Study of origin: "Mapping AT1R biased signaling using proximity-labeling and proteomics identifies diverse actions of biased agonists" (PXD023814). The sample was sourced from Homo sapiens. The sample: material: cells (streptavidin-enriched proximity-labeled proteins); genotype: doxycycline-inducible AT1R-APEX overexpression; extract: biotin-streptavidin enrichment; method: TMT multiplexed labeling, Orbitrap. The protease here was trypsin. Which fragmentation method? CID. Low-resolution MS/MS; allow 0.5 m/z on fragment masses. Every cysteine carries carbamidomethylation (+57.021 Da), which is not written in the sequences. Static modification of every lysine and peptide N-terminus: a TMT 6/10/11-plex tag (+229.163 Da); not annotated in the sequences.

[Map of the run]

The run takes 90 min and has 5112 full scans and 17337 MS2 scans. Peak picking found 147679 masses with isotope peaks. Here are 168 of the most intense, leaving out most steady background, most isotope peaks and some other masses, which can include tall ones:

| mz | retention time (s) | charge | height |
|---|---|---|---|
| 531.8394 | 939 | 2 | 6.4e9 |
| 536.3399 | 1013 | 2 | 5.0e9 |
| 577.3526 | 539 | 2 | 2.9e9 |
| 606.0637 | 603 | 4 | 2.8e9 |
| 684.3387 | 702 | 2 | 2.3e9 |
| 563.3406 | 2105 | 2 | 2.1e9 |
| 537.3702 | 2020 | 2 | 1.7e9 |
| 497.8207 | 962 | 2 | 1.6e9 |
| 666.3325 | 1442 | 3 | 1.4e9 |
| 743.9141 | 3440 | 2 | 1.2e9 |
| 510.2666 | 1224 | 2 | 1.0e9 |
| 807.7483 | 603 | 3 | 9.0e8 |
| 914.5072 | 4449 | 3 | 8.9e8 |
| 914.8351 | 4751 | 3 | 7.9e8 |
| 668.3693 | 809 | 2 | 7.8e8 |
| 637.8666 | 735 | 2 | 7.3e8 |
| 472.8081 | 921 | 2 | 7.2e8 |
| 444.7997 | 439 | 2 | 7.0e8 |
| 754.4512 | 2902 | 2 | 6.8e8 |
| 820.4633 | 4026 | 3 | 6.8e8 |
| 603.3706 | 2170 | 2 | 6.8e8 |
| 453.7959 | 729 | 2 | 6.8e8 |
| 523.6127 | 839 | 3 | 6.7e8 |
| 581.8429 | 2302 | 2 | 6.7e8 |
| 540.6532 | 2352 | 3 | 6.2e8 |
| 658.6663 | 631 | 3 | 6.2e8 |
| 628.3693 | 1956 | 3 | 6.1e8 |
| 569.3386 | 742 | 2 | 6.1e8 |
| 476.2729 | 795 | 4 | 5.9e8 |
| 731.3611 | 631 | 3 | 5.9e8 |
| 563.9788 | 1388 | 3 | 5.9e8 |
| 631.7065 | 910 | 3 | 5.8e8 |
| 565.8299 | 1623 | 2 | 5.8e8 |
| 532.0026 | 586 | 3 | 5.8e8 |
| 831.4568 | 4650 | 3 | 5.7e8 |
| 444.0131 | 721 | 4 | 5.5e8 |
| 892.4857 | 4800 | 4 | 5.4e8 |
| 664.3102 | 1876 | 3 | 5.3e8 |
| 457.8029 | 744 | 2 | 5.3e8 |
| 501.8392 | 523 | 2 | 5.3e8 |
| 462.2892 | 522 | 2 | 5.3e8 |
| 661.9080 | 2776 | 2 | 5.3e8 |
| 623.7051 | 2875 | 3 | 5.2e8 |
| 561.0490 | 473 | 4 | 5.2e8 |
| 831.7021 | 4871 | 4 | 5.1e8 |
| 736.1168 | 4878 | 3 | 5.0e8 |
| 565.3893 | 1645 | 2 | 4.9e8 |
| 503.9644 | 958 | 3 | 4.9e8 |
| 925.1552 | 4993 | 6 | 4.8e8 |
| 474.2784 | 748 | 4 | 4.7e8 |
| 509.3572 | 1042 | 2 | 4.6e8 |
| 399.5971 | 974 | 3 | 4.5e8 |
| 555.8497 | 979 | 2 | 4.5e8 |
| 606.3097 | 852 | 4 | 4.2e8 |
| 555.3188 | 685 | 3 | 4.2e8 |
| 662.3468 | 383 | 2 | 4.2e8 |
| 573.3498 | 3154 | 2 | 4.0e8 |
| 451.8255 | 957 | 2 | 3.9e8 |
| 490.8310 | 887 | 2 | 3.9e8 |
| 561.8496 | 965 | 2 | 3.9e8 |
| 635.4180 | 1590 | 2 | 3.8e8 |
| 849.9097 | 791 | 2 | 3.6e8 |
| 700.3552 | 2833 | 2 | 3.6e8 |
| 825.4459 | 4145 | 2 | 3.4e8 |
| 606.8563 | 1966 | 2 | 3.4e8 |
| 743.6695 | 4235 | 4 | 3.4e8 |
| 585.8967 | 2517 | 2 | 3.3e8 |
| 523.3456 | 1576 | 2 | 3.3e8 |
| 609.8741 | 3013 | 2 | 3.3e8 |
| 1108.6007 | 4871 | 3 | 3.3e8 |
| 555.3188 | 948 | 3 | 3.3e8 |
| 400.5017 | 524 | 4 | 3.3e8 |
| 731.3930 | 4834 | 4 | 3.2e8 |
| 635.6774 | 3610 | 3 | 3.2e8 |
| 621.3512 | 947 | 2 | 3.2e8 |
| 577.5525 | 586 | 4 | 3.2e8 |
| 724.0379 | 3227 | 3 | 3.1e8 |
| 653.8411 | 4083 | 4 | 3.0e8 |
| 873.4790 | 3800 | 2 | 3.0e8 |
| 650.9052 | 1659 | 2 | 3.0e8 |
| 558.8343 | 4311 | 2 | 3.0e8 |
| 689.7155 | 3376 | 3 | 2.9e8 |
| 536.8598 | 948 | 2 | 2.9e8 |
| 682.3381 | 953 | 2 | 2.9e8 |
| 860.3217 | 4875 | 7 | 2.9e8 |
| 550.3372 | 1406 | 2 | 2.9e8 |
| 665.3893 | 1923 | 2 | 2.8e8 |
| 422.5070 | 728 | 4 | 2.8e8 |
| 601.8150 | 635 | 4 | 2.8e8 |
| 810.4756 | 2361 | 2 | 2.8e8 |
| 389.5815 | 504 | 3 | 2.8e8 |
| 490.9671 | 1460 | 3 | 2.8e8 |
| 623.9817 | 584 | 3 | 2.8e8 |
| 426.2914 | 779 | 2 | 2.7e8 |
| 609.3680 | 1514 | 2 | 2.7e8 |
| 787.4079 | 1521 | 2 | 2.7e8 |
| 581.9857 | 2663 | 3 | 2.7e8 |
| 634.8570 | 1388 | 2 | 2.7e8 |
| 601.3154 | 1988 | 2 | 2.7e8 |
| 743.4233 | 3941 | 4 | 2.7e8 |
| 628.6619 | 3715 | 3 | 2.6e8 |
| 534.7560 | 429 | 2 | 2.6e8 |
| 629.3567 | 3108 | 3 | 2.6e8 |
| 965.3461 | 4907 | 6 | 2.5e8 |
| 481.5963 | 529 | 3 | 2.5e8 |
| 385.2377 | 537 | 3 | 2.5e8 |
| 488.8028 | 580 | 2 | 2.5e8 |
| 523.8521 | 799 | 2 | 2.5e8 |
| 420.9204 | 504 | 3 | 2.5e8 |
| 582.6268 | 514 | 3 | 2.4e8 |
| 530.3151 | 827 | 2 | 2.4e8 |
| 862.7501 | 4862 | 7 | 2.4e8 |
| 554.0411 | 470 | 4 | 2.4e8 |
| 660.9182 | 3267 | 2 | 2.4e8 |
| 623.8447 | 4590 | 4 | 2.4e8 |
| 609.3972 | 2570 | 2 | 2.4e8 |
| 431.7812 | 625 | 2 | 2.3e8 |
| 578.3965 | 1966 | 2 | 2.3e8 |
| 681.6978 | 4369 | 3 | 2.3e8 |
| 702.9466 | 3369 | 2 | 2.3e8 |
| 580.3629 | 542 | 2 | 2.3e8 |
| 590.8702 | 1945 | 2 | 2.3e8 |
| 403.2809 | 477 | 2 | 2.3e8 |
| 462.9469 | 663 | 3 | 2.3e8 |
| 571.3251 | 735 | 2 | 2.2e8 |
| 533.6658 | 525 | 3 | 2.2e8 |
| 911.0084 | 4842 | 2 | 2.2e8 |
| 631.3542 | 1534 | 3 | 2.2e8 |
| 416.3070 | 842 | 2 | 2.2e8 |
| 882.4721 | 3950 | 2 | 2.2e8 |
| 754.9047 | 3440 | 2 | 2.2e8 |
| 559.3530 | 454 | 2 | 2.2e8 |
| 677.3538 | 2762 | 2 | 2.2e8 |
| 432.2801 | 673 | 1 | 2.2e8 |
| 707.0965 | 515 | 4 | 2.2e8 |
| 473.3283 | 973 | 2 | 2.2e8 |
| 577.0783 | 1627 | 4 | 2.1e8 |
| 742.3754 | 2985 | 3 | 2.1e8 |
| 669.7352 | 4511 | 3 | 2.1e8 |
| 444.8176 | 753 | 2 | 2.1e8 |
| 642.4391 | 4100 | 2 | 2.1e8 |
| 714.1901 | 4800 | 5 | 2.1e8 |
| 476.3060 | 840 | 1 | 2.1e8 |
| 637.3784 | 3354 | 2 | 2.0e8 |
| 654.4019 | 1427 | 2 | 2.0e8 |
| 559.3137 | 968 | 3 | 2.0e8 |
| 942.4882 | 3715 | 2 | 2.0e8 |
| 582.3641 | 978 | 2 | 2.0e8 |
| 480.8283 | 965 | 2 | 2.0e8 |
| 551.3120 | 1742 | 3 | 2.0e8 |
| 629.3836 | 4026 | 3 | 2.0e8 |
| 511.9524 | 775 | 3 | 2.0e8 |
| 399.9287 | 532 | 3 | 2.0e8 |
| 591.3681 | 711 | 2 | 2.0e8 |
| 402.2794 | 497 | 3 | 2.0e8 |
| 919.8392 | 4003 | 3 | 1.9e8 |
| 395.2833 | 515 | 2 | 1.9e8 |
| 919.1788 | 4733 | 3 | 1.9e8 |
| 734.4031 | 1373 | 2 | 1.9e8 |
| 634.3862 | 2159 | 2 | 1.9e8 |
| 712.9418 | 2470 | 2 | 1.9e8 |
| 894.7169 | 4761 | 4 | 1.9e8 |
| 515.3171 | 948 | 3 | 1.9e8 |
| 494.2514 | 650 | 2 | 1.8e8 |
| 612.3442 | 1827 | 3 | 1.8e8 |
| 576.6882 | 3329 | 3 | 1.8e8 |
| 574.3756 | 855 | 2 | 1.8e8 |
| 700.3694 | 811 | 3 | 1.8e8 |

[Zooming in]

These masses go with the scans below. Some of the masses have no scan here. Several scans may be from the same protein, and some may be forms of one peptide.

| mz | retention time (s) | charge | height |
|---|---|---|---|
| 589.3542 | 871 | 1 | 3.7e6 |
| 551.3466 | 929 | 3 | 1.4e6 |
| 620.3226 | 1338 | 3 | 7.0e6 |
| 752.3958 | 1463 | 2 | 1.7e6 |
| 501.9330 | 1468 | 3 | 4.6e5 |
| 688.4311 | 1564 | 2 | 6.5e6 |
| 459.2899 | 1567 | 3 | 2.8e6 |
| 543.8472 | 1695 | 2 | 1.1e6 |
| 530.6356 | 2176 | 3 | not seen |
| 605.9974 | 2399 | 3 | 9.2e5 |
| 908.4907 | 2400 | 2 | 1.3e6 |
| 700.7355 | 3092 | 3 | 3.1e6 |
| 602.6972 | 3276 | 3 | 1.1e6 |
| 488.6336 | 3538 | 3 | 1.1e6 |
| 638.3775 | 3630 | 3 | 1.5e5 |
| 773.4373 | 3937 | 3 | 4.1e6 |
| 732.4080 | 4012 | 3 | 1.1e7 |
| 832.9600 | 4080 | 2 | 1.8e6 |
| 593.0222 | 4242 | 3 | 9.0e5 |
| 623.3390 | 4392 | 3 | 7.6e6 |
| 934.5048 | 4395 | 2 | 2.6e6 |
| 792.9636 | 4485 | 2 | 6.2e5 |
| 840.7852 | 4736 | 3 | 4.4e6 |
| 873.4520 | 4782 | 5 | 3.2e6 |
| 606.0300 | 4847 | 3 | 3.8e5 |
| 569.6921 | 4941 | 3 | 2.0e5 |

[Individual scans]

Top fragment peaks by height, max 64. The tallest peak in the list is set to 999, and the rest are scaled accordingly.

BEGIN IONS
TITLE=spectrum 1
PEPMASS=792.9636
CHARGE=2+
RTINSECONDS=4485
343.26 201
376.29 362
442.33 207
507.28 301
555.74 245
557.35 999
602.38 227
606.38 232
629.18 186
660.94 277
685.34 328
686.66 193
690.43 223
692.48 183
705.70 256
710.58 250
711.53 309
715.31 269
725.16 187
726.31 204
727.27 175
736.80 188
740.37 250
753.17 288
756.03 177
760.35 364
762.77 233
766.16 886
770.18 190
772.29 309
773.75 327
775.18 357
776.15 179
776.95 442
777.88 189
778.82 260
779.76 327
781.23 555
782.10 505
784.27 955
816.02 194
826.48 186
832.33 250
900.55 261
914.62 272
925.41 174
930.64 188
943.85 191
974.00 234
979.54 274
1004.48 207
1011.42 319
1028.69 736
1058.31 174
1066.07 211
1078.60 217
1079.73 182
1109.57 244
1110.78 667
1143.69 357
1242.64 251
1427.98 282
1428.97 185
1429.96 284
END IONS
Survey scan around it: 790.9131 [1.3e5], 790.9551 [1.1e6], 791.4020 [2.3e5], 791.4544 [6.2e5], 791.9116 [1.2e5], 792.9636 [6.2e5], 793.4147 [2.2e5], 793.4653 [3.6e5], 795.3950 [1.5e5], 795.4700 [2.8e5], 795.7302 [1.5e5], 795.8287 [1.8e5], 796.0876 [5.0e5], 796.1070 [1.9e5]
Marked peaks: 557.35 = b3, 784.27 = precursor-H2O²⁺, 1028.69 = y6, 376.29 = y1, 1143.69 = y7, 685.34 = b4, 507.28 = y2, 979.54 = b6, 900.55 = y5, 1242.64 = y8, 832.33 = b5, 606.38 = y3, 1078.60 = b7, 442.33 = b2, 343.26 = b1, 1079.73 = b7 isotope
Peptide call: LVDQFFVMK (prob. 99%)

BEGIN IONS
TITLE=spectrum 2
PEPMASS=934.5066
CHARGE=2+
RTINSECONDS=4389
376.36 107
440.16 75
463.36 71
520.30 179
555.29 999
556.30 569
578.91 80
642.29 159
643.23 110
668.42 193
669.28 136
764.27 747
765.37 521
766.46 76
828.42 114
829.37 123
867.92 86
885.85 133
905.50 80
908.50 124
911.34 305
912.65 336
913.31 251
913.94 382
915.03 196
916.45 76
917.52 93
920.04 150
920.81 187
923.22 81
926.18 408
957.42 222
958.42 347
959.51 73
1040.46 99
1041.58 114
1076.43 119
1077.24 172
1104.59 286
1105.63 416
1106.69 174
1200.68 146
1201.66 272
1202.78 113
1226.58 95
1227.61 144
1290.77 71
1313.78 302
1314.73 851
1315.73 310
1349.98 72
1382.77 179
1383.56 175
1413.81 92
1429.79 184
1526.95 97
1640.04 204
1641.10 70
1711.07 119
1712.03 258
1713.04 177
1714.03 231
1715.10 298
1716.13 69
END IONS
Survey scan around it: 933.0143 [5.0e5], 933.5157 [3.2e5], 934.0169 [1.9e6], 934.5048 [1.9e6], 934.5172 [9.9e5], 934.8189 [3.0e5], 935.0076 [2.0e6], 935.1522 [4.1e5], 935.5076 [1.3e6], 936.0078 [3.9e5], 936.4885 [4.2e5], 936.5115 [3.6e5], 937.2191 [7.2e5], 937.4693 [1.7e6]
Marked peaks: 555.29 = b3, 764.27 = y5, 911.34 = y6, 1313.78 = y9, 1104.59 = b7, 1201.66 = b8, 957.42 = b6, 668.42 = b4, 520.30 = y3, 1200.68 = y8, 828.42 = b5, 1202.78 = b8 isotope, 376.36 = y1, 1040.46 = y7, 440.16 = b2, 463.36 = y2
Peptide call: PLDICEFPFGSK (prob. 99%)

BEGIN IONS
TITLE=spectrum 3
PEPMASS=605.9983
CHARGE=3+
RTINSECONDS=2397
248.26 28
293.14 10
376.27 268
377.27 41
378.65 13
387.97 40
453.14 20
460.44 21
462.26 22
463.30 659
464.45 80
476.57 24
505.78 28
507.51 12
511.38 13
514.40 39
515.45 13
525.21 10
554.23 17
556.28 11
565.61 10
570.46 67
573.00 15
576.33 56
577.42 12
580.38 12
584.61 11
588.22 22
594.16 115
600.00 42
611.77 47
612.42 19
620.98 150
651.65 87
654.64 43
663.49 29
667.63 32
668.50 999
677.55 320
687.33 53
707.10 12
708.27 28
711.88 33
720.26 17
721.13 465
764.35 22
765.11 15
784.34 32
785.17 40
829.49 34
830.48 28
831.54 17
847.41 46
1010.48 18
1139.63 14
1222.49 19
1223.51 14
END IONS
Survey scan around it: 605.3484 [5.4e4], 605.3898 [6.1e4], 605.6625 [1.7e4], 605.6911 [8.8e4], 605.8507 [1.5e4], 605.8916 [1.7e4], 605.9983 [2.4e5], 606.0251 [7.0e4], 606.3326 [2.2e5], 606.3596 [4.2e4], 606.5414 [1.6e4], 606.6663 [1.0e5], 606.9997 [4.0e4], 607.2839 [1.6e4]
Marked peaks: 668.50 = b9-H2O²⁺, 463.30 = y2, 721.13 = b10²⁺, 677.55 = b9²⁺ or y4, 376.27 = y1, 620.98 = b8²⁺, 464.45 = y2 isotope, 576.33 = y3, 687.33 = b4, 611.77 = b8-H2O²⁺, 847.41 = b5, 600.00 = precursor-H2O³⁺, 377.27 = y1 isotope, 829.49 = b5-H2O, 711.88 = b10-H2O²⁺, 505.78 = b6²⁺, 588.22 = b3, 1010.48 = b6, 577.42 = y3 isotope
Peptide call: VCVVCYETISK (prob. 99%)

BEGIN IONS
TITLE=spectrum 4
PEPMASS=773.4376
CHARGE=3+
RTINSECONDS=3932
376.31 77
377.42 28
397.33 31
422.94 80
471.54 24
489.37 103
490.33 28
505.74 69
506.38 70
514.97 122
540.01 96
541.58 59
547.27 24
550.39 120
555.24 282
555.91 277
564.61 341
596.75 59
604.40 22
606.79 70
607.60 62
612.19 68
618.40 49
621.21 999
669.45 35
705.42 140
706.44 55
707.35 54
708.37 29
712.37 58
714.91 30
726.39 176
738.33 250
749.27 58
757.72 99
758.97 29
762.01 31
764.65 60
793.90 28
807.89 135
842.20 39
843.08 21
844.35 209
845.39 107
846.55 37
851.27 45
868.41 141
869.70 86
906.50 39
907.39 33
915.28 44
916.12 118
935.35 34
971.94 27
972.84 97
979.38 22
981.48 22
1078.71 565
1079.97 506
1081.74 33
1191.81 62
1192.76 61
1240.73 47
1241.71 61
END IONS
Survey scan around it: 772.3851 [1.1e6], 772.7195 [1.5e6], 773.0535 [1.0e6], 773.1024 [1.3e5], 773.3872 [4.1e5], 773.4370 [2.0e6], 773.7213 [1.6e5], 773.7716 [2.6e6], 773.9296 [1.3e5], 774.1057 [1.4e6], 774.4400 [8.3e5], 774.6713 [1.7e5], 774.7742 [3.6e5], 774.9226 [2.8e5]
Marked peaks: 621.21 = b9²⁺, 1078.71 = y7, 564.61 = b8²⁺, 555.24 = b8-H2O²⁺, 738.33 = y11²⁺, 844.35 = b5, 726.39 = b11²⁺, 868.41 = y5, 705.42 = y4, 807.89 = b12²⁺, 514.97 = b7²⁺, 845.39 = b5 isotope, 489.37 = y2, 540.01 = y7²⁺, 376.31 = y1, 1191.81 = y8, 706.44 = y4 isotope, 618.40 = y3, 1240.73 = b9, 669.45 = b10²⁺, 377.42 = y1 isotope, 490.33 = y2 isotope, 547.27 = b3, 981.48 = y6
Peptide call: AFVCHPSVLPIYSELK (prob. 99%)

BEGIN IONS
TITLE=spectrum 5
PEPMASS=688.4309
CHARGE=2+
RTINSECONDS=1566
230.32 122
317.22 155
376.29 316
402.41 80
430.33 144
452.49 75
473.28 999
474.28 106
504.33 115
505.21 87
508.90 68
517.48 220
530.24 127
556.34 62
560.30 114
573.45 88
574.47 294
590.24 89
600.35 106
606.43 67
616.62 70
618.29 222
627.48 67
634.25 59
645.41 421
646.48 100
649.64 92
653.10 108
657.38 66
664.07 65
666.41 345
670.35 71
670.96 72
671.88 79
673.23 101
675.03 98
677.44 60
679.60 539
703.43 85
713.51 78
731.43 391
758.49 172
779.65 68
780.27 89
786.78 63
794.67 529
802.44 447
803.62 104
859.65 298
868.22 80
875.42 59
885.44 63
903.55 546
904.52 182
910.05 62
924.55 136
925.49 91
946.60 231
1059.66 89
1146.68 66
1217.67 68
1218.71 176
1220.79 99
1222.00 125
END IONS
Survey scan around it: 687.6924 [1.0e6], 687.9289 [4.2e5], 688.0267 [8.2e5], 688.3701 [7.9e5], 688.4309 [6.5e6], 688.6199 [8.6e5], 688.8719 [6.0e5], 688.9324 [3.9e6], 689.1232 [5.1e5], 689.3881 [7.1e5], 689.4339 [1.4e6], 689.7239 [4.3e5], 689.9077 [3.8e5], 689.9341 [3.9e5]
Marked peaks: 473.28 = y2, 903.55 = b7, 679.60 = precursor-H2O²⁺, 802.44 = b6, 645.41 = y4, 731.43 = b5, 376.29 = y1, 859.65 = y6, 574.47 = y3, 946.60 = y7, 618.29 = b4, 517.48 = b3, 904.52 = b7 isotope, 758.49 = y5, 317.22 = b1, 430.33 = b2, 474.28 = y2 isotope, 600.35 = b4-H2O, 803.62 = b6 isotope, 646.48 = y4 isotope, 1059.66 = y8, 703.43 = a5, 402.41 = a2, 713.51 = b5-H2O, 627.48 = y4-H2O, 885.44 = b7-H2O, 556.34 = y3-H2O
Peptide call: SLSTLATPK (prob. 99%)

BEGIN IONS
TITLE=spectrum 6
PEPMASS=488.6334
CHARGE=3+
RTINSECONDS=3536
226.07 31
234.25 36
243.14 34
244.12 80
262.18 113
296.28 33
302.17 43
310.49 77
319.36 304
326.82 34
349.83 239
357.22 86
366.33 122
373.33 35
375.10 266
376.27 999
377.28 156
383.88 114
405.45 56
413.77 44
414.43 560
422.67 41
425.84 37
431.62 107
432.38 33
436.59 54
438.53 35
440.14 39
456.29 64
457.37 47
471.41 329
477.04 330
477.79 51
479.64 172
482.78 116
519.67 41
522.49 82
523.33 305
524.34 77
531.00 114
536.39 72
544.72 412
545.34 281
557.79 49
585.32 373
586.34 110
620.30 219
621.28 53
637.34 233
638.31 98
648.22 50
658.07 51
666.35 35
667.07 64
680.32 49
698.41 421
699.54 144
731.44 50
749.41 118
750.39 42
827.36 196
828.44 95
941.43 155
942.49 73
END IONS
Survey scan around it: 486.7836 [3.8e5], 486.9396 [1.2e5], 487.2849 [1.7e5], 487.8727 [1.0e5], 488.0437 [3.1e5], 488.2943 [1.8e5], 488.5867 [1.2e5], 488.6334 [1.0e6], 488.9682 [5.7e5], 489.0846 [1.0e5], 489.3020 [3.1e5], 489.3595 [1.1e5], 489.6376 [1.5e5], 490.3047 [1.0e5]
Marked peaks: 376.27 = y1, 414.43 = b5²⁺, 698.41 = b4, 544.72 = b7²⁺, 585.32 = b3, 471.41 = b6²⁺, 523.33 = y2, 319.36 = y3²⁺, 349.83 = b4²⁺, 637.34 = y3, 620.30 = y3-NH3, 827.36 = b5, 377.28 = y1 isotope, 941.43 = b6, 699.54 = b4 isotope, 482.78 = precursor-H2O³⁺, 383.88 = y4²⁺, 262.18 = y2²⁺, 586.34 = b3 isotope, 638.31 = y3 isotope, 828.44 = b5 isotope, 524.34 = y2 isotope, 942.49 = b6 isotope, 456.29 = b2, 621.28 = y3-NH3 isotope, 440.14 = y5²⁺
Peptide call: LIEIENFK (prob. 99%)

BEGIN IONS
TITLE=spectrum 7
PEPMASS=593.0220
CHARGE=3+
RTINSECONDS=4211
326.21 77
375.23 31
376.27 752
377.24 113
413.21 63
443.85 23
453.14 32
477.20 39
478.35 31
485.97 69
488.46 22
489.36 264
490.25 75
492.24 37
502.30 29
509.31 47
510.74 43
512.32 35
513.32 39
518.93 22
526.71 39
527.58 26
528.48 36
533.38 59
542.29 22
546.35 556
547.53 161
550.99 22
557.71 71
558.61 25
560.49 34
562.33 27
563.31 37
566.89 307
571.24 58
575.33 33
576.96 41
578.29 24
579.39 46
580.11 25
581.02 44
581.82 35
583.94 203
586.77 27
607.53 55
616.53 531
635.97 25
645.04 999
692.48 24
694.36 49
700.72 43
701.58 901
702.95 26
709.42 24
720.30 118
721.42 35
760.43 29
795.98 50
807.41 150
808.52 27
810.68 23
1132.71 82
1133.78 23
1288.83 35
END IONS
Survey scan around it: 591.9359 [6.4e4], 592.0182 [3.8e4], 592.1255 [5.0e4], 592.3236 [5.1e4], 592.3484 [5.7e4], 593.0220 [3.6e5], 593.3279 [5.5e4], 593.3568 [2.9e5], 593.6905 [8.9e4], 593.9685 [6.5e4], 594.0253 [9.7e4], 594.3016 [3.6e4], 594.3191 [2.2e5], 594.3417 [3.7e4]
Marked peaks: 645.04 = b10²⁺, 701.58 = b11²⁺, 376.27 = y1, 546.35 = y3, 616.53 = b9²⁺, 566.89 = b8²⁺, 489.36 = y2, 547.53 = y3 isotope, 807.41 = b5, 720.30 = b4, 377.24 = y1 isotope, 1132.71 = b8, 490.25 = y2 isotope, 485.97 = y7²⁺, 509.31 = b7²⁺, 563.31 = a3, 721.42 = b4 isotope, 760.43 = y5, 808.52 = b5 isotope, 1133.78 = b8 isotope
Peptide call: TFLESPLDVGIK (prob. 99%)

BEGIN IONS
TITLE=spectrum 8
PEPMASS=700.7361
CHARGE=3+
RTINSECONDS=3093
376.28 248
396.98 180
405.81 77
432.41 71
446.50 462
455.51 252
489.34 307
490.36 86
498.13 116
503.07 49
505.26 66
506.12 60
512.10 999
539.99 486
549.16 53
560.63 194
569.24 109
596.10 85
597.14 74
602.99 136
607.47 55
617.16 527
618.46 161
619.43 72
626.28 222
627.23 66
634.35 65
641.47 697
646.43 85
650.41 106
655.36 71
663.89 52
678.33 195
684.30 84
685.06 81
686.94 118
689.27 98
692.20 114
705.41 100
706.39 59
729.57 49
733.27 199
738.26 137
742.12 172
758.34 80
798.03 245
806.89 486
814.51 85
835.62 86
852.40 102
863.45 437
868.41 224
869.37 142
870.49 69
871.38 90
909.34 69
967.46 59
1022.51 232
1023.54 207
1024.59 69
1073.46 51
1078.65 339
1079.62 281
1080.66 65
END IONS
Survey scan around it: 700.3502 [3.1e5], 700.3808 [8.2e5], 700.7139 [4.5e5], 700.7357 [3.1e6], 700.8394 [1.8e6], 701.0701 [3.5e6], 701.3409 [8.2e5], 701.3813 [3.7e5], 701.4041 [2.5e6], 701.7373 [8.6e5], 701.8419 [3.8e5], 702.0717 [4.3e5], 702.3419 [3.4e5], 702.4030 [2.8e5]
Relative to scan 4, the neutral mass is about 218.10 Da lighter. The peaks in common include that scan's y1, y2, y3, y4, y5, y7, y7²⁺ and y11²⁺. Shifted by that mass, divided by the ion's charge: that scan's b5 to 626.28 (b3 here), b7²⁺ to 405.81 (b5²⁺ here), b8²⁺ to 455.51 (b6²⁺ here), b9 to 1022.51 (b7 here), b9²⁺ to 512.10 (b7²⁺ here).
Marked peaks: 512.10 = b7²⁺, 617.16 = b9²⁺, 539.99 = y7²⁺, 806.89 = b12²⁺ or y12²⁺, 863.45 = b13²⁺, 1078.65 = y7, 489.34 = y2, 1079.62 = y7 isotope, 455.51 = b6²⁺, 376.28 = y1, 1022.51 = b7, 868.41 = y5, 626.28 = b3, 560.63 = b8²⁺, 742.12 = b11²⁺, 618.46 = y3, 869.37 = y5 isotope, 738.26 = y11²⁺, 705.41 = y4, 689.27 = y10²⁺ or b10-H2O²⁺, 490.36 = y2 isotope, 405.81 = b5²⁺, 619.43 = y3 isotope, 909.34 = b6, 627.23 = b3 isotope, 706.39 = y4 isotope
Peptide call: VCHPSVLPIYSELK (prob. 99%)

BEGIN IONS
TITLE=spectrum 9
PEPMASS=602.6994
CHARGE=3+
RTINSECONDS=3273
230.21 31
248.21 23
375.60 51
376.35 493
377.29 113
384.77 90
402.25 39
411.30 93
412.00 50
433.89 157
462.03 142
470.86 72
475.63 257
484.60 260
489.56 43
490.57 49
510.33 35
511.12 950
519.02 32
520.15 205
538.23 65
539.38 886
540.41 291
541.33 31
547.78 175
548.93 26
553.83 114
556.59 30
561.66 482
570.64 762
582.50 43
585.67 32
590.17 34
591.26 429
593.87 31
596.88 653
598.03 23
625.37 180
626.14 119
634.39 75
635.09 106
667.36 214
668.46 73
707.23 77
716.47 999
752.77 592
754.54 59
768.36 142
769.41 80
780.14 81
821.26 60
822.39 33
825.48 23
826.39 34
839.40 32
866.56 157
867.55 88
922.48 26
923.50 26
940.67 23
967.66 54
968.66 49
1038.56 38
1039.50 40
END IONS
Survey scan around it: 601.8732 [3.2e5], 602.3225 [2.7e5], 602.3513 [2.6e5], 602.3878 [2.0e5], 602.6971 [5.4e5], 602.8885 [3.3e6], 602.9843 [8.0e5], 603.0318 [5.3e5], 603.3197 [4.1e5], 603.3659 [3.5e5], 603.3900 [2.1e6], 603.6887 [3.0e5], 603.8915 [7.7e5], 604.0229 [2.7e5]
Marked peaks: 511.12 = b8-H2O²⁺ or b3, 539.38 = y2, 570.64 = b9²⁺, 596.88 = precursor-H2O³⁺, 376.35 = y1, 561.66 = b9-H2O²⁺, 540.41 = y2 isotope, 484.60 = b7²⁺, 667.36 = y3, 520.15 = b8²⁺, 625.37 = b10-H2O²⁺, 866.56 = b6, 433.89 = b6²⁺, 768.36 = y4, 377.29 = y1 isotope, 384.77 = y4²⁺, 867.55 = b6 isotope, 769.41 = y4 isotope, 634.39 = b10²⁺, 668.46 = y3 isotope, 470.86 = y6²⁺, 967.66 = b7, 1038.56 = b8, 839.40 = y5, 940.67 = y6
Peptide call: LAPEIITATQYK (prob. 99%)

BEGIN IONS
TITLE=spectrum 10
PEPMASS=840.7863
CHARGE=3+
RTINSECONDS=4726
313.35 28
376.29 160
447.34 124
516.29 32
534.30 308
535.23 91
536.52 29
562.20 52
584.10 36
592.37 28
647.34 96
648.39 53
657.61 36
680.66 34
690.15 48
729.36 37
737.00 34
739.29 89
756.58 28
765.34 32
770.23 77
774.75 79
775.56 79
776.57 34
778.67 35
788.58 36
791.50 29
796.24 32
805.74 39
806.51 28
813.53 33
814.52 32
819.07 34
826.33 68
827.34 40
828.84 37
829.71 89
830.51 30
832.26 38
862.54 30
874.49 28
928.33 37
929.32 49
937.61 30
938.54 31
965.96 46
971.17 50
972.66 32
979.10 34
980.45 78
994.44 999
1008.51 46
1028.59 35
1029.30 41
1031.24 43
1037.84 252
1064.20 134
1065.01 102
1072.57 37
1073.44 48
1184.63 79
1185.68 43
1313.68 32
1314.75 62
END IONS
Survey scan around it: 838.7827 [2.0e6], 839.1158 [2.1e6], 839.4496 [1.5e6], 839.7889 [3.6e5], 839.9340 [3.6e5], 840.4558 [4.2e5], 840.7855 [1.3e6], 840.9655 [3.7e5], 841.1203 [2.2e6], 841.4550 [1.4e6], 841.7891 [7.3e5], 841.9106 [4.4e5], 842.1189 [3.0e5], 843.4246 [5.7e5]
Marked peaks: 994.44 = b15²⁺, 534.30 = y3, 1037.84 = b16²⁺, 376.29 = y1, 1064.20 = b17-H2O²⁺, 447.34 = y2, 647.34 = y4, 535.23 = y3 isotope, 829.71 = b12²⁺, 1184.63 = b8, 1185.68 = b8 isotope, 729.36 = b4, 1313.68 = b9, 765.34 = b11²⁺, 516.29 = y3-H2O, 862.54 = y6
Peptide call: LEQEIQTLESEESQISAK (prob. 99%)

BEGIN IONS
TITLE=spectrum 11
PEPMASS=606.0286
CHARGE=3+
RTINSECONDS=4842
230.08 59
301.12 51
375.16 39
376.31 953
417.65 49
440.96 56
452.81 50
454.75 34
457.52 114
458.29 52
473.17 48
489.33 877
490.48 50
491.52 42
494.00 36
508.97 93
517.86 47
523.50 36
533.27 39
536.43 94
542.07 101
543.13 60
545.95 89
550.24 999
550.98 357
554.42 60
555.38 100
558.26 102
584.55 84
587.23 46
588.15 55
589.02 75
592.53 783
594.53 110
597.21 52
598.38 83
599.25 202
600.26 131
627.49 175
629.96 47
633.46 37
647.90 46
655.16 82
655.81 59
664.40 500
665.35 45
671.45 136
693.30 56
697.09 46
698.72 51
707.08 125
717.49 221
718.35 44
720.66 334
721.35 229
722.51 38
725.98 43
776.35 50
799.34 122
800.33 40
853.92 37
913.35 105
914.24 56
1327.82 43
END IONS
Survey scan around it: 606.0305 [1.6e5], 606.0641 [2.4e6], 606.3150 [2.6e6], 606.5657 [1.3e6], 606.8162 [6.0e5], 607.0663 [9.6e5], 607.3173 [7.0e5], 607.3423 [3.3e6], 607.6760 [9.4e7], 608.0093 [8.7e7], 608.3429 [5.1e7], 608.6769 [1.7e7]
Marked peaks: 550.24 = b7²⁺, 376.31 = y1, 489.33 = y2, 664.40 = b9²⁺, 720.66 = b10²⁺, 717.49 = y4, 671.45 = b4, 799.34 = b5, 457.52 = b6²⁺, 913.35 = b6, 558.26 = b3, 914.24 = b6 isotope, 490.48 = y2 isotope, 629.96 = y8²⁺, 718.35 = y4 isotope, 1327.82 = b9, 800.33 = b5 isotope
Peptide call: NTLLQNWLDIK (prob. 99%)

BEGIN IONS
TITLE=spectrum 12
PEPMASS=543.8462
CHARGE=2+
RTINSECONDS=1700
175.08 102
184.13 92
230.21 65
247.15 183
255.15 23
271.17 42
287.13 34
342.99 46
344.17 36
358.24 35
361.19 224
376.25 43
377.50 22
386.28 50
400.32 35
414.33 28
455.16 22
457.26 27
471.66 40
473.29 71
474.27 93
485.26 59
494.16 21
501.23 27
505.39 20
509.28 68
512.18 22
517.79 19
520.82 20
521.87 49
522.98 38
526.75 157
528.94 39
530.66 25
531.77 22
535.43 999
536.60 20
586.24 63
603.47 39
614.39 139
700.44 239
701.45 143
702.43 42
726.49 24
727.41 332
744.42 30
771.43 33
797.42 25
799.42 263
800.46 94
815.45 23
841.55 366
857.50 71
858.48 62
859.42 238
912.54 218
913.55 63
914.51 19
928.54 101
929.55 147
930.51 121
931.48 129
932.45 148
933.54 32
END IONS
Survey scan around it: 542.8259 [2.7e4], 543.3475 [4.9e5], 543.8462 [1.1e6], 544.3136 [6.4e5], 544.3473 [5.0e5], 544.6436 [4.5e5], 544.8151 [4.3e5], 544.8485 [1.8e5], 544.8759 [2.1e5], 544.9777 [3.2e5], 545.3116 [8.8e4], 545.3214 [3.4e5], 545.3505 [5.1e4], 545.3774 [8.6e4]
Marked peaks: 799.42 = b6, 700.44 = b5, 912.54 = b7, 701.45 = y6, 614.39 = y5, 175.08 = y1, 800.46 = y7, 473.29 = b3, 913.55 = b7 isotope, 386.28 = b2, 271.17 = y2-NH3, 702.43 = y6 isotope, 358.24 = a2, 287.13 = b1, 771.43 = a6, 501.23 = y4, 455.16 = b3-H2O
Peptide call: GVSINVLR (prob. 99%)

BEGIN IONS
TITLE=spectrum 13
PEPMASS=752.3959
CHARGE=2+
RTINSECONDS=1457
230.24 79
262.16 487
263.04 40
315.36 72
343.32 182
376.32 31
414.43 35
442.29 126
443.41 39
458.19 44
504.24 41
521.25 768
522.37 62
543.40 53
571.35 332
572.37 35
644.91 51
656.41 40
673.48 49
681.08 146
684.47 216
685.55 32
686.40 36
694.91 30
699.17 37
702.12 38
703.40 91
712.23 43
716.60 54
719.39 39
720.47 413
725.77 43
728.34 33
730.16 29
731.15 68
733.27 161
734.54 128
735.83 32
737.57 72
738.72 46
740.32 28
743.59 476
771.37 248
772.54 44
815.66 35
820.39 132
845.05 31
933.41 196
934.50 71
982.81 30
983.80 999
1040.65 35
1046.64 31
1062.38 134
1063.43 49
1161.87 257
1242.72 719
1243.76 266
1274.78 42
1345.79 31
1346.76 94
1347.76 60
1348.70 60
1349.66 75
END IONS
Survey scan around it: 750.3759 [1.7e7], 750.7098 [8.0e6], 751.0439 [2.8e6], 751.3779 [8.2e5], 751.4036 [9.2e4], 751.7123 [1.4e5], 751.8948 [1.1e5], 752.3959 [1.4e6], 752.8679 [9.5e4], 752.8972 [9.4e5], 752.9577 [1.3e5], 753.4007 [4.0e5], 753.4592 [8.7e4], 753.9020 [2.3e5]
Marked peaks: 521.25 = y5, 1242.72 = b10, 262.16 = y2, 743.59 = precursor-H2O²⁺, 571.35 = b3, 1243.76 = b10 isotope, 771.37 = b5, 684.47 = b4, 933.41 = y9, 343.32 = b1, 733.27 = y7, 1062.38 = y10, 820.39 = y8, 442.29 = b2, 315.36 = a1, 934.50 = y9 isotope, 522.37 = y5 isotope, 543.40 = a3, 1063.43 = y10 isotope, 772.54 = b5 isotope, 504.24 = y5-NH3, 656.41 = a4, 443.41 = b2 isotope, 414.43 = a2, 1040.65 = b8, 572.37 = b3 isotope, 685.55 = b4 isotope
Peptide call: LVELSPDGSDSR (prob. 99%)

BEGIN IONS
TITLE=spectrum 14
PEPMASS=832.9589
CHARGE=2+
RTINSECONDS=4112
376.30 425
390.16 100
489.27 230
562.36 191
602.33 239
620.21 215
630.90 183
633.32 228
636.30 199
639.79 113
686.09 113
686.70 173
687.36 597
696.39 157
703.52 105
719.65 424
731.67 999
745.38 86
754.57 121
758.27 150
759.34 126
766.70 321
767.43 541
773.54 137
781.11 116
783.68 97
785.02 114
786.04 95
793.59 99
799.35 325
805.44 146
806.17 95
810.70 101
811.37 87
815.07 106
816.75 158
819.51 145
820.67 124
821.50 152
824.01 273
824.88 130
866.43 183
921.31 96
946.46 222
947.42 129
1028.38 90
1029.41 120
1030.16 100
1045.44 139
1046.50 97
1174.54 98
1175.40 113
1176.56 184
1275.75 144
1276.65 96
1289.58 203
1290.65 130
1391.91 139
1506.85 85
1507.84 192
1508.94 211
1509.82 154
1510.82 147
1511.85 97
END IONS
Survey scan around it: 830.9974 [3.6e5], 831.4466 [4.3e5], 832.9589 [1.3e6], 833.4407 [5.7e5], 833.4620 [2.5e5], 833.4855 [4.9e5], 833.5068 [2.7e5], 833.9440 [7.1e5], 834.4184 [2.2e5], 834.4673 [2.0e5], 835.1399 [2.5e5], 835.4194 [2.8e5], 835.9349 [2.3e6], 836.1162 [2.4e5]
Marked peaks: 376.30 = y1, 799.35 = y4, 824.01 = precursor-H2O²⁺, 602.33 = b3-H2O, 489.27 = y2, 946.46 = y5, 620.21 = b3, 1289.58 = b8, 636.30 = y3, 1176.56 = b7, 866.43 = b5, 1275.75 = y8, 1045.44 = y6, 1290.65 = b8 isotope, 947.42 = y5 isotope, 1029.41 = b6, 390.16 = b1, 1174.54 = y7, 1046.50 = y6 isotope, 1276.65 = y8 isotope
Peptide call: CTEVFYFLK (prob. 99%)

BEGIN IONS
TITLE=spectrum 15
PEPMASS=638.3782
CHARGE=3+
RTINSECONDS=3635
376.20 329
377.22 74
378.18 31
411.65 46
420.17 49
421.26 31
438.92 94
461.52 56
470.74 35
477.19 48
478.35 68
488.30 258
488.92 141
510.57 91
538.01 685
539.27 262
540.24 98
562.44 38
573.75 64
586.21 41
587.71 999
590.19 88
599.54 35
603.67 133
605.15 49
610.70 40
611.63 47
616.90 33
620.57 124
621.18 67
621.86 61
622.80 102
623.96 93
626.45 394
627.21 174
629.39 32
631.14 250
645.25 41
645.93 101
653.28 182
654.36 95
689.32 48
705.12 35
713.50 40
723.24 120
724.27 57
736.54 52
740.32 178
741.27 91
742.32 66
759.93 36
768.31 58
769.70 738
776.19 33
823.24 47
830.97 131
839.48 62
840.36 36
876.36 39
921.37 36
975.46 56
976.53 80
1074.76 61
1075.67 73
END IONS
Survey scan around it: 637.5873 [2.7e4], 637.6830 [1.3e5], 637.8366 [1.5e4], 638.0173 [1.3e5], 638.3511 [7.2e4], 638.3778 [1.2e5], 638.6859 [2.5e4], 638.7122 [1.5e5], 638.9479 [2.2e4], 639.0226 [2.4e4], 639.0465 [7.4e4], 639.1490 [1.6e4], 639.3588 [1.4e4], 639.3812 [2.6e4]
Marked peaks: 587.71 = b8²⁺, 769.70 = b11²⁺, 538.01 = b7²⁺, 376.20 = y1, 539.27 = y2, 488.30 = b6²⁺, 631.14 = b9²⁺, 653.28 = y3, 740.32 = y4, 723.24 = y4-NH3, 540.24 = y2 isotope, 654.36 = y3 isotope, 438.92 = b5²⁺, 741.27 = y4 isotope, 377.22 = y1 isotope, 839.48 = y5, 1074.76 = b7, 724.27 = y4-NH3 isotope, 975.46 = b6, 713.50 = b4, 876.36 = b5, 840.36 = y5 isotope
Peptide call: ILEQYVVVSNYK (prob. 99%)

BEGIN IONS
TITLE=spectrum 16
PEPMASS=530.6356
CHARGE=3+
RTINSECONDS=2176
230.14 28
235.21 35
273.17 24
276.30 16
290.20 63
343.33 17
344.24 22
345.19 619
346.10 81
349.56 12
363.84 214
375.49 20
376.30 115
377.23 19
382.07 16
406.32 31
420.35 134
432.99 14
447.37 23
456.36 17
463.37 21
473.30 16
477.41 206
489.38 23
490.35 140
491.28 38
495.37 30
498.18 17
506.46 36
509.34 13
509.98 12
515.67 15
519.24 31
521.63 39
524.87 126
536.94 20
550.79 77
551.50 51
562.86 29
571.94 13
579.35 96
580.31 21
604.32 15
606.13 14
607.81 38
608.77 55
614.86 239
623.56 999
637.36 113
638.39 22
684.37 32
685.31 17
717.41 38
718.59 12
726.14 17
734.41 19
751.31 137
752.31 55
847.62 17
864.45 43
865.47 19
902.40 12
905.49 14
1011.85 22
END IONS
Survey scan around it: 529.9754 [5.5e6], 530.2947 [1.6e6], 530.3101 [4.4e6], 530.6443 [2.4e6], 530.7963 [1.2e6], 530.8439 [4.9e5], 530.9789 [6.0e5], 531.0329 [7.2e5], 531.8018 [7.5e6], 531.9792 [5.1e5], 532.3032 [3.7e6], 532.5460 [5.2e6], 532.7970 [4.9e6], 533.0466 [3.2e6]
Marked peaks: 623.56 = y8²⁺, 345.19 = b1, 363.84 = b4²⁺, 477.41 = b6²⁺, 490.35 = y2, 751.31 = y4, 420.35 = b5²⁺, 524.87 = precursor-H2O³⁺, 376.30 = y1, 637.36 = y3, 579.35 = b3, 550.79 = b7²⁺, 290.20 = b3²⁺, 752.31 = y4 isotope, 864.45 = y5, 607.81 = b8²⁺, 491.28 = y2 isotope, 506.46 = y6²⁺, 638.39 = y3 isotope, 580.31 = b3 isotope, 377.23 = y1 isotope, 865.47 = y5 isotope
Peptide call: DPHFLNFNK (prob. 90%)

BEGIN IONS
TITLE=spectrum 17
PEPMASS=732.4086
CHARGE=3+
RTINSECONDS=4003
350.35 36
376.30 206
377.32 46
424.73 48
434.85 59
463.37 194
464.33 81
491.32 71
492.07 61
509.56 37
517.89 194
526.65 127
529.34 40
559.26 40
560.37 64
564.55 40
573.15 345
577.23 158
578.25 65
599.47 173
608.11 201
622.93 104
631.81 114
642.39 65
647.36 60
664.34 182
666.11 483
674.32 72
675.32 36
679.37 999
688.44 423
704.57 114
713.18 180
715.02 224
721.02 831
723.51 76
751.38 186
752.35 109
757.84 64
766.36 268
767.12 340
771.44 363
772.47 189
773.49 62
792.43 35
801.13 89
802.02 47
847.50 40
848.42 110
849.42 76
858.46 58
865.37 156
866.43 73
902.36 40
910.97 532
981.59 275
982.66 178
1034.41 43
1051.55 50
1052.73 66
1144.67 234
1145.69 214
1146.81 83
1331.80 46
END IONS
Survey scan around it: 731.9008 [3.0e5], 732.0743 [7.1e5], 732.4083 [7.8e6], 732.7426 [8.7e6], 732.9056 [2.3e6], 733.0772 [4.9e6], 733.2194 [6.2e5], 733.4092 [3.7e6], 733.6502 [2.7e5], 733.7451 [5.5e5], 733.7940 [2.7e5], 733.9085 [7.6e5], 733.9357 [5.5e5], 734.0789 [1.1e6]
Marked peaks: 910.97 = b14²⁺, 666.11 = b9²⁺, 771.44 = b5, 573.15 = b8²⁺, 981.59 = b7, 766.36 = b11²⁺, 1144.67 = b8, 1145.69 = b8 isotope, 376.30 = y1 or y5²⁺, 608.11 = y8²⁺, 463.37 = y2, 772.47 = b5 isotope, 751.38 = y5, 664.34 = y4, 713.18 = y10²⁺, 982.66 = b7 isotope, 577.23 = y3, 865.37 = y6, 526.65 = y7²⁺, 848.42 = y6-NH3, 752.35 = y5 isotope, 801.13 = b12-H2O²⁺, 464.33 = y2 isotope, 849.42 = y6-NH3 isotope, 866.43 = y6 isotope, 491.32 = b7²⁺, 578.25 = y3 isotope, 642.39 = b4, 560.37 = y3-NH3, 647.36 = y4-NH3, 1051.55 = y7, 559.26 = y3-H2O, 847.50 = y6-H2O, 529.34 = b3
Peptide call: SIVLEPIYWNSSNSK (prob. 99%)

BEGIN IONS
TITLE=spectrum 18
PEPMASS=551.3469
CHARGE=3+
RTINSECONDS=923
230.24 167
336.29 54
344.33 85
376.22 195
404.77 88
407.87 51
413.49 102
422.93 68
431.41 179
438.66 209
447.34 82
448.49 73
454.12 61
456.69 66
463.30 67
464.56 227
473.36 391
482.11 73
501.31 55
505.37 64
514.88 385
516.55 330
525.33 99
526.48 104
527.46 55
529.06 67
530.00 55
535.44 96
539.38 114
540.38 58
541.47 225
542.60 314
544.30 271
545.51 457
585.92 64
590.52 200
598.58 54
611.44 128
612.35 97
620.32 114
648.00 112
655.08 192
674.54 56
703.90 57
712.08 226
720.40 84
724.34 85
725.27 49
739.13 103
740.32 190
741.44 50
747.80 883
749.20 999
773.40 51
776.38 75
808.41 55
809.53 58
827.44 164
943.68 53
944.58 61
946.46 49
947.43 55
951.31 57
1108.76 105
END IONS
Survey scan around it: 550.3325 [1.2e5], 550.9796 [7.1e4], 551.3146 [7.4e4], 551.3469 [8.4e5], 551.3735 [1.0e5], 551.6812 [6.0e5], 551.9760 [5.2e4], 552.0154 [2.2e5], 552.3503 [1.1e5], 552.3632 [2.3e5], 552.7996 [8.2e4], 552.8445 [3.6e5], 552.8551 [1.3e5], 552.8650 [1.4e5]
Marked peaks: 545.51 = precursor-H2O³⁺, 473.36 = y2, 544.30 = b3, 590.52 = b9²⁺, 376.22 = y1, 655.08 = y10²⁺, 740.32 = b5, 827.44 = b6, 611.44 = y9²⁺ or y3-H2O, 1108.76 = y8, 413.49 = y5²⁺, 344.33 = b1, 456.69 = y6²⁺, 809.53 = b6-H2O, 741.44 = b5 isotope
Peptide call: NSIPVSPVRPK (prob. 99%)

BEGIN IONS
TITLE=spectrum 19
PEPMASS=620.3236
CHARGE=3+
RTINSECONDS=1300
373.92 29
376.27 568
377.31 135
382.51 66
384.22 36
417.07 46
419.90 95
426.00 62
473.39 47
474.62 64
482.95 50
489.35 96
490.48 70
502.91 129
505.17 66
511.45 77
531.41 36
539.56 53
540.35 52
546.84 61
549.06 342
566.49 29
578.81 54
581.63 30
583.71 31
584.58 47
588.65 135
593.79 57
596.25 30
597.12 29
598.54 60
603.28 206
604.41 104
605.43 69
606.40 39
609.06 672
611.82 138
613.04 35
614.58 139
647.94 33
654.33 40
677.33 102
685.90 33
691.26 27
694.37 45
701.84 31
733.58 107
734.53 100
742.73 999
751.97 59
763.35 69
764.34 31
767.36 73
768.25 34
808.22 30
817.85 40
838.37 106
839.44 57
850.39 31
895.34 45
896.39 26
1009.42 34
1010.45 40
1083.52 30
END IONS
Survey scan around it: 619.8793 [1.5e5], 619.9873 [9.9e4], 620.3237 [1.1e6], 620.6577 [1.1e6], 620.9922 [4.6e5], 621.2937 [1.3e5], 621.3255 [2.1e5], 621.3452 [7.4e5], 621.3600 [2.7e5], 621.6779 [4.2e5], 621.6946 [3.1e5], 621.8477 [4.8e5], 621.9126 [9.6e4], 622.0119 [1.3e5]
Marked peaks: 742.73 = b11²⁺, 376.27 = y1, 549.06 = b8²⁺, 603.28 = y3 or y9²⁺, 614.58 = precursor-H2O³⁺, 377.31 = y1 isotope, 733.58 = b11-H2O²⁺ or y11²⁺, 838.37 = b5, 489.35 = y2, 419.90 = b5²⁺, 767.36 = b4, 763.35 = y4, 505.17 = b7²⁺, 546.84 = y8²⁺, 839.44 = b5 isotope, 895.34 = b6, 654.33 = b3, 1009.42 = b7, 768.25 = b4 isotope, 764.34 = y4 isotope, 850.39 = y5, 896.39 = b6 isotope
Peptide call: YTCIAGNSCNIK (prob. 99%)

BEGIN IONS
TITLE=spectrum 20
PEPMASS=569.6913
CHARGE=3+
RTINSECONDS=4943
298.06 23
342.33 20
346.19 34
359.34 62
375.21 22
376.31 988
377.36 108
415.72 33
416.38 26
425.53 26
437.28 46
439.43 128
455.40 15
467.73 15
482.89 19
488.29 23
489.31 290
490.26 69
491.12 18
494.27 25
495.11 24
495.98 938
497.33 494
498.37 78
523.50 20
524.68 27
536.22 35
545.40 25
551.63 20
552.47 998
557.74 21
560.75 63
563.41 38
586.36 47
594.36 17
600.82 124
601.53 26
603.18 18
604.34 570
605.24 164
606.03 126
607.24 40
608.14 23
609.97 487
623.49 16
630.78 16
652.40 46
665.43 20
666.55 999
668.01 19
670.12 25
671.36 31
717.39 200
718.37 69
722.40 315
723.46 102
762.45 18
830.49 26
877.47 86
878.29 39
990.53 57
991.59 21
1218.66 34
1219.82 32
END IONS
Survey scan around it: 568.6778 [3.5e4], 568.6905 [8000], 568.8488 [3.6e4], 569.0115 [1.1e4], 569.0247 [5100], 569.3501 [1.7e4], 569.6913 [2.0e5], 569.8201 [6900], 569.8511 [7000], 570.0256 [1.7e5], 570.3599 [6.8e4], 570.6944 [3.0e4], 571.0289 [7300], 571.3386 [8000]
Marked peaks: 666.55 = b10²⁺, 552.47 = b8²⁺, 376.31 = y1, 495.98 = b7²⁺, 604.34 = y3, 497.33 = b3, 609.97 = b9²⁺, 489.31 = y2, 717.39 = y4, 605.24 = y3 isotope, 439.43 = b6²⁺, 600.82 = b9-H2O²⁺, 377.36 = y1 isotope, 877.47 = b6, 498.37 = b3 isotope, 718.37 = y4 isotope, 490.26 = y2 isotope, 990.53 = b7, 586.36 = y3-H2O, 878.29 = b6 isotope, 1218.66 = b9, 346.19 = b5²⁺, 415.72 = y5²⁺, 1219.82 = b9 isotope, 830.49 = y5, 991.59 = b7 isotope, 594.36 = b4
Peptide call: GPIPPWLLDIK (prob. 99%)

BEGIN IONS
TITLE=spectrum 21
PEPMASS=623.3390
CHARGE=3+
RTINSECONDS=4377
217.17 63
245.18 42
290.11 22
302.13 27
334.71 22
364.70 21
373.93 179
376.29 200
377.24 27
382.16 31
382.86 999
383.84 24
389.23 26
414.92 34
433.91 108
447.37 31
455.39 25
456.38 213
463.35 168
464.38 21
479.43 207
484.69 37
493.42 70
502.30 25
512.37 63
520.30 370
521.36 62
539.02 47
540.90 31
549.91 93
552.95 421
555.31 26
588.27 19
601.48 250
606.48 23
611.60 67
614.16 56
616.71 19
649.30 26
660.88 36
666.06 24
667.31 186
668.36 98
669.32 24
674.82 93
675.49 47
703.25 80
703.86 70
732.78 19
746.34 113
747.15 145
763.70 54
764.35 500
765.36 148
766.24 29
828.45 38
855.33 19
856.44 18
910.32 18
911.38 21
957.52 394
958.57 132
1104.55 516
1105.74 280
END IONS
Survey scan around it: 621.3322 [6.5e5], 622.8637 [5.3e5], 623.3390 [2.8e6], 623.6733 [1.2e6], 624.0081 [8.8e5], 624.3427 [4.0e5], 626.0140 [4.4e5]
Same neutral mass as scan 2, in a different charge state and at about the same time. Shared peaks include that scan's b3, b5, b6, b7, y1, y2, y3 and y5.
Marked peaks: 382.86 = y5²⁺, 1104.55 = b7, 764.35 = y5, 552.95 = b7²⁺, 957.52 = b6, 520.30 = y3, 1105.74 = b7 isotope, 601.48 = b8²⁺, 456.38 = y6²⁺, 479.43 = b6²⁺, 376.29 = y1, 667.31 = y4, 463.35 = y2, 765.36 = y5 isotope, 747.15 = b11²⁺, 958.57 = b6 isotope, 674.82 = b9²⁺, 521.36 = y3 isotope, 828.45 = b5, 377.24 = y1 isotope, 555.31 = b3, 502.30 = y3-H2O, 464.38 = y2 isotope
Peptide call: PLDICEFPFGSK (prob. 99%)

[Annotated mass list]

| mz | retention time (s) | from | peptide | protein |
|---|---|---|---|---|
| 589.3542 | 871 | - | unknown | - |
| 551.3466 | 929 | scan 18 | NSIPVSPVRPK | SH3PXD2A |
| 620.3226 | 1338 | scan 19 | YTCIAGNSCNIK | PTK7 |
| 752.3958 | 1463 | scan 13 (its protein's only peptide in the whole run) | LVELSPDGSDSR | AFDN (or a close relative) (rests on one peptide) |
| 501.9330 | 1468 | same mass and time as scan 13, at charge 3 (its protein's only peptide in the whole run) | LVELSPDGSDSR | AFDN (or a close relative) (rests on one peptide) |
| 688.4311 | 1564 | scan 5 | SLSTLATPK | EFNB2 |
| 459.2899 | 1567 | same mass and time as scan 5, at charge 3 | SLSTLATPK | EFNB2 |
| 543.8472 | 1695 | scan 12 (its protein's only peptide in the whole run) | GVSINVLR | KCTD3 (rests on one peptide) |
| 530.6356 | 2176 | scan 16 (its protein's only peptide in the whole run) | DPHFLNFNK | PLCH1 (rests on one peptide) |
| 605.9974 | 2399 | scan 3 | VCVVCYETISK | ZFYVE16 |
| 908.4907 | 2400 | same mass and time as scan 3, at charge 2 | VCVVCYETISK | ZFYVE16 |
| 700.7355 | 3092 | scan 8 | VCHPSVLPIYSELK | SLC38A1 |
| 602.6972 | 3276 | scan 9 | LAPEIITATQYK | PEAK1 |
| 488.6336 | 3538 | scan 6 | LIEIENFK | SMC1A |
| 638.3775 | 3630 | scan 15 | ILEQYVVVSNYK | SH3PXD2A |
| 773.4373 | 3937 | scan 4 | AFVCHPSVLPIYSELK | SLC38A1 |
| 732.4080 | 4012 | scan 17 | SIVLEPIYWNSSNSK | EFNB2 |
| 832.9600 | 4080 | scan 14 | CTEVFYFLK | ZFYVE16 |
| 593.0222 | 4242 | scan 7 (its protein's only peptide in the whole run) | TFLESPLDVGIK | RAPGEF6 (rests on one peptide) |
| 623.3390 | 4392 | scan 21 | PLDICEFPFGSK | SMAD5 |
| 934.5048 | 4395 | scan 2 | PLDICEFPFGSK | SMAD5 |
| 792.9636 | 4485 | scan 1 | LVDQFFVMK | DOCK4 |
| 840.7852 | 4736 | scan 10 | LEQEIQTLESEESQISAK | PALM2AKAP2 |
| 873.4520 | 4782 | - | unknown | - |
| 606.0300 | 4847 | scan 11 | NTLLQNWLDIK | PEAK1 |
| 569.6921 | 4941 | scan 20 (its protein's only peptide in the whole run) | GPIPPWLLDIK | CEP89 (rests on one peptide) |

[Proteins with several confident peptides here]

- Scans 3 and 14: 2 peptides of Zinc finger FYVE domain-containing protein 16 (ZFYVE16, Q7Z3T8). These scans cover residues 796-806 and 1429-1437 of its 1539 residues.
- Scans 4 and 8: 2 peptides of Sodium-coupled neutral amino acid symporter 1 (SLC38A1, Q9H2H9). These scans cover residues 285-300 of its 487 residues.
- Scans 5 and 17: 2 peptides of Ephrin-B2 (EFNB2, P52799). These scans cover residues 27-41 and 268-276 of its 333 residues.
- Scans 9 and 11: 2 peptides of Inactive tyrosine-protein kinase PEAK1 (PEAK1, Q9H792). These scans cover residues 1577-1588 and 1688-1698 of its 1746 residues.
- Scans 15 and 18: 2 peptides of SH3 and PX domain-containing protein 2A (SH3PXD2A, Q5TCZ1). These scans cover residues 167-178 and 1051-1061 of its 1133 residues.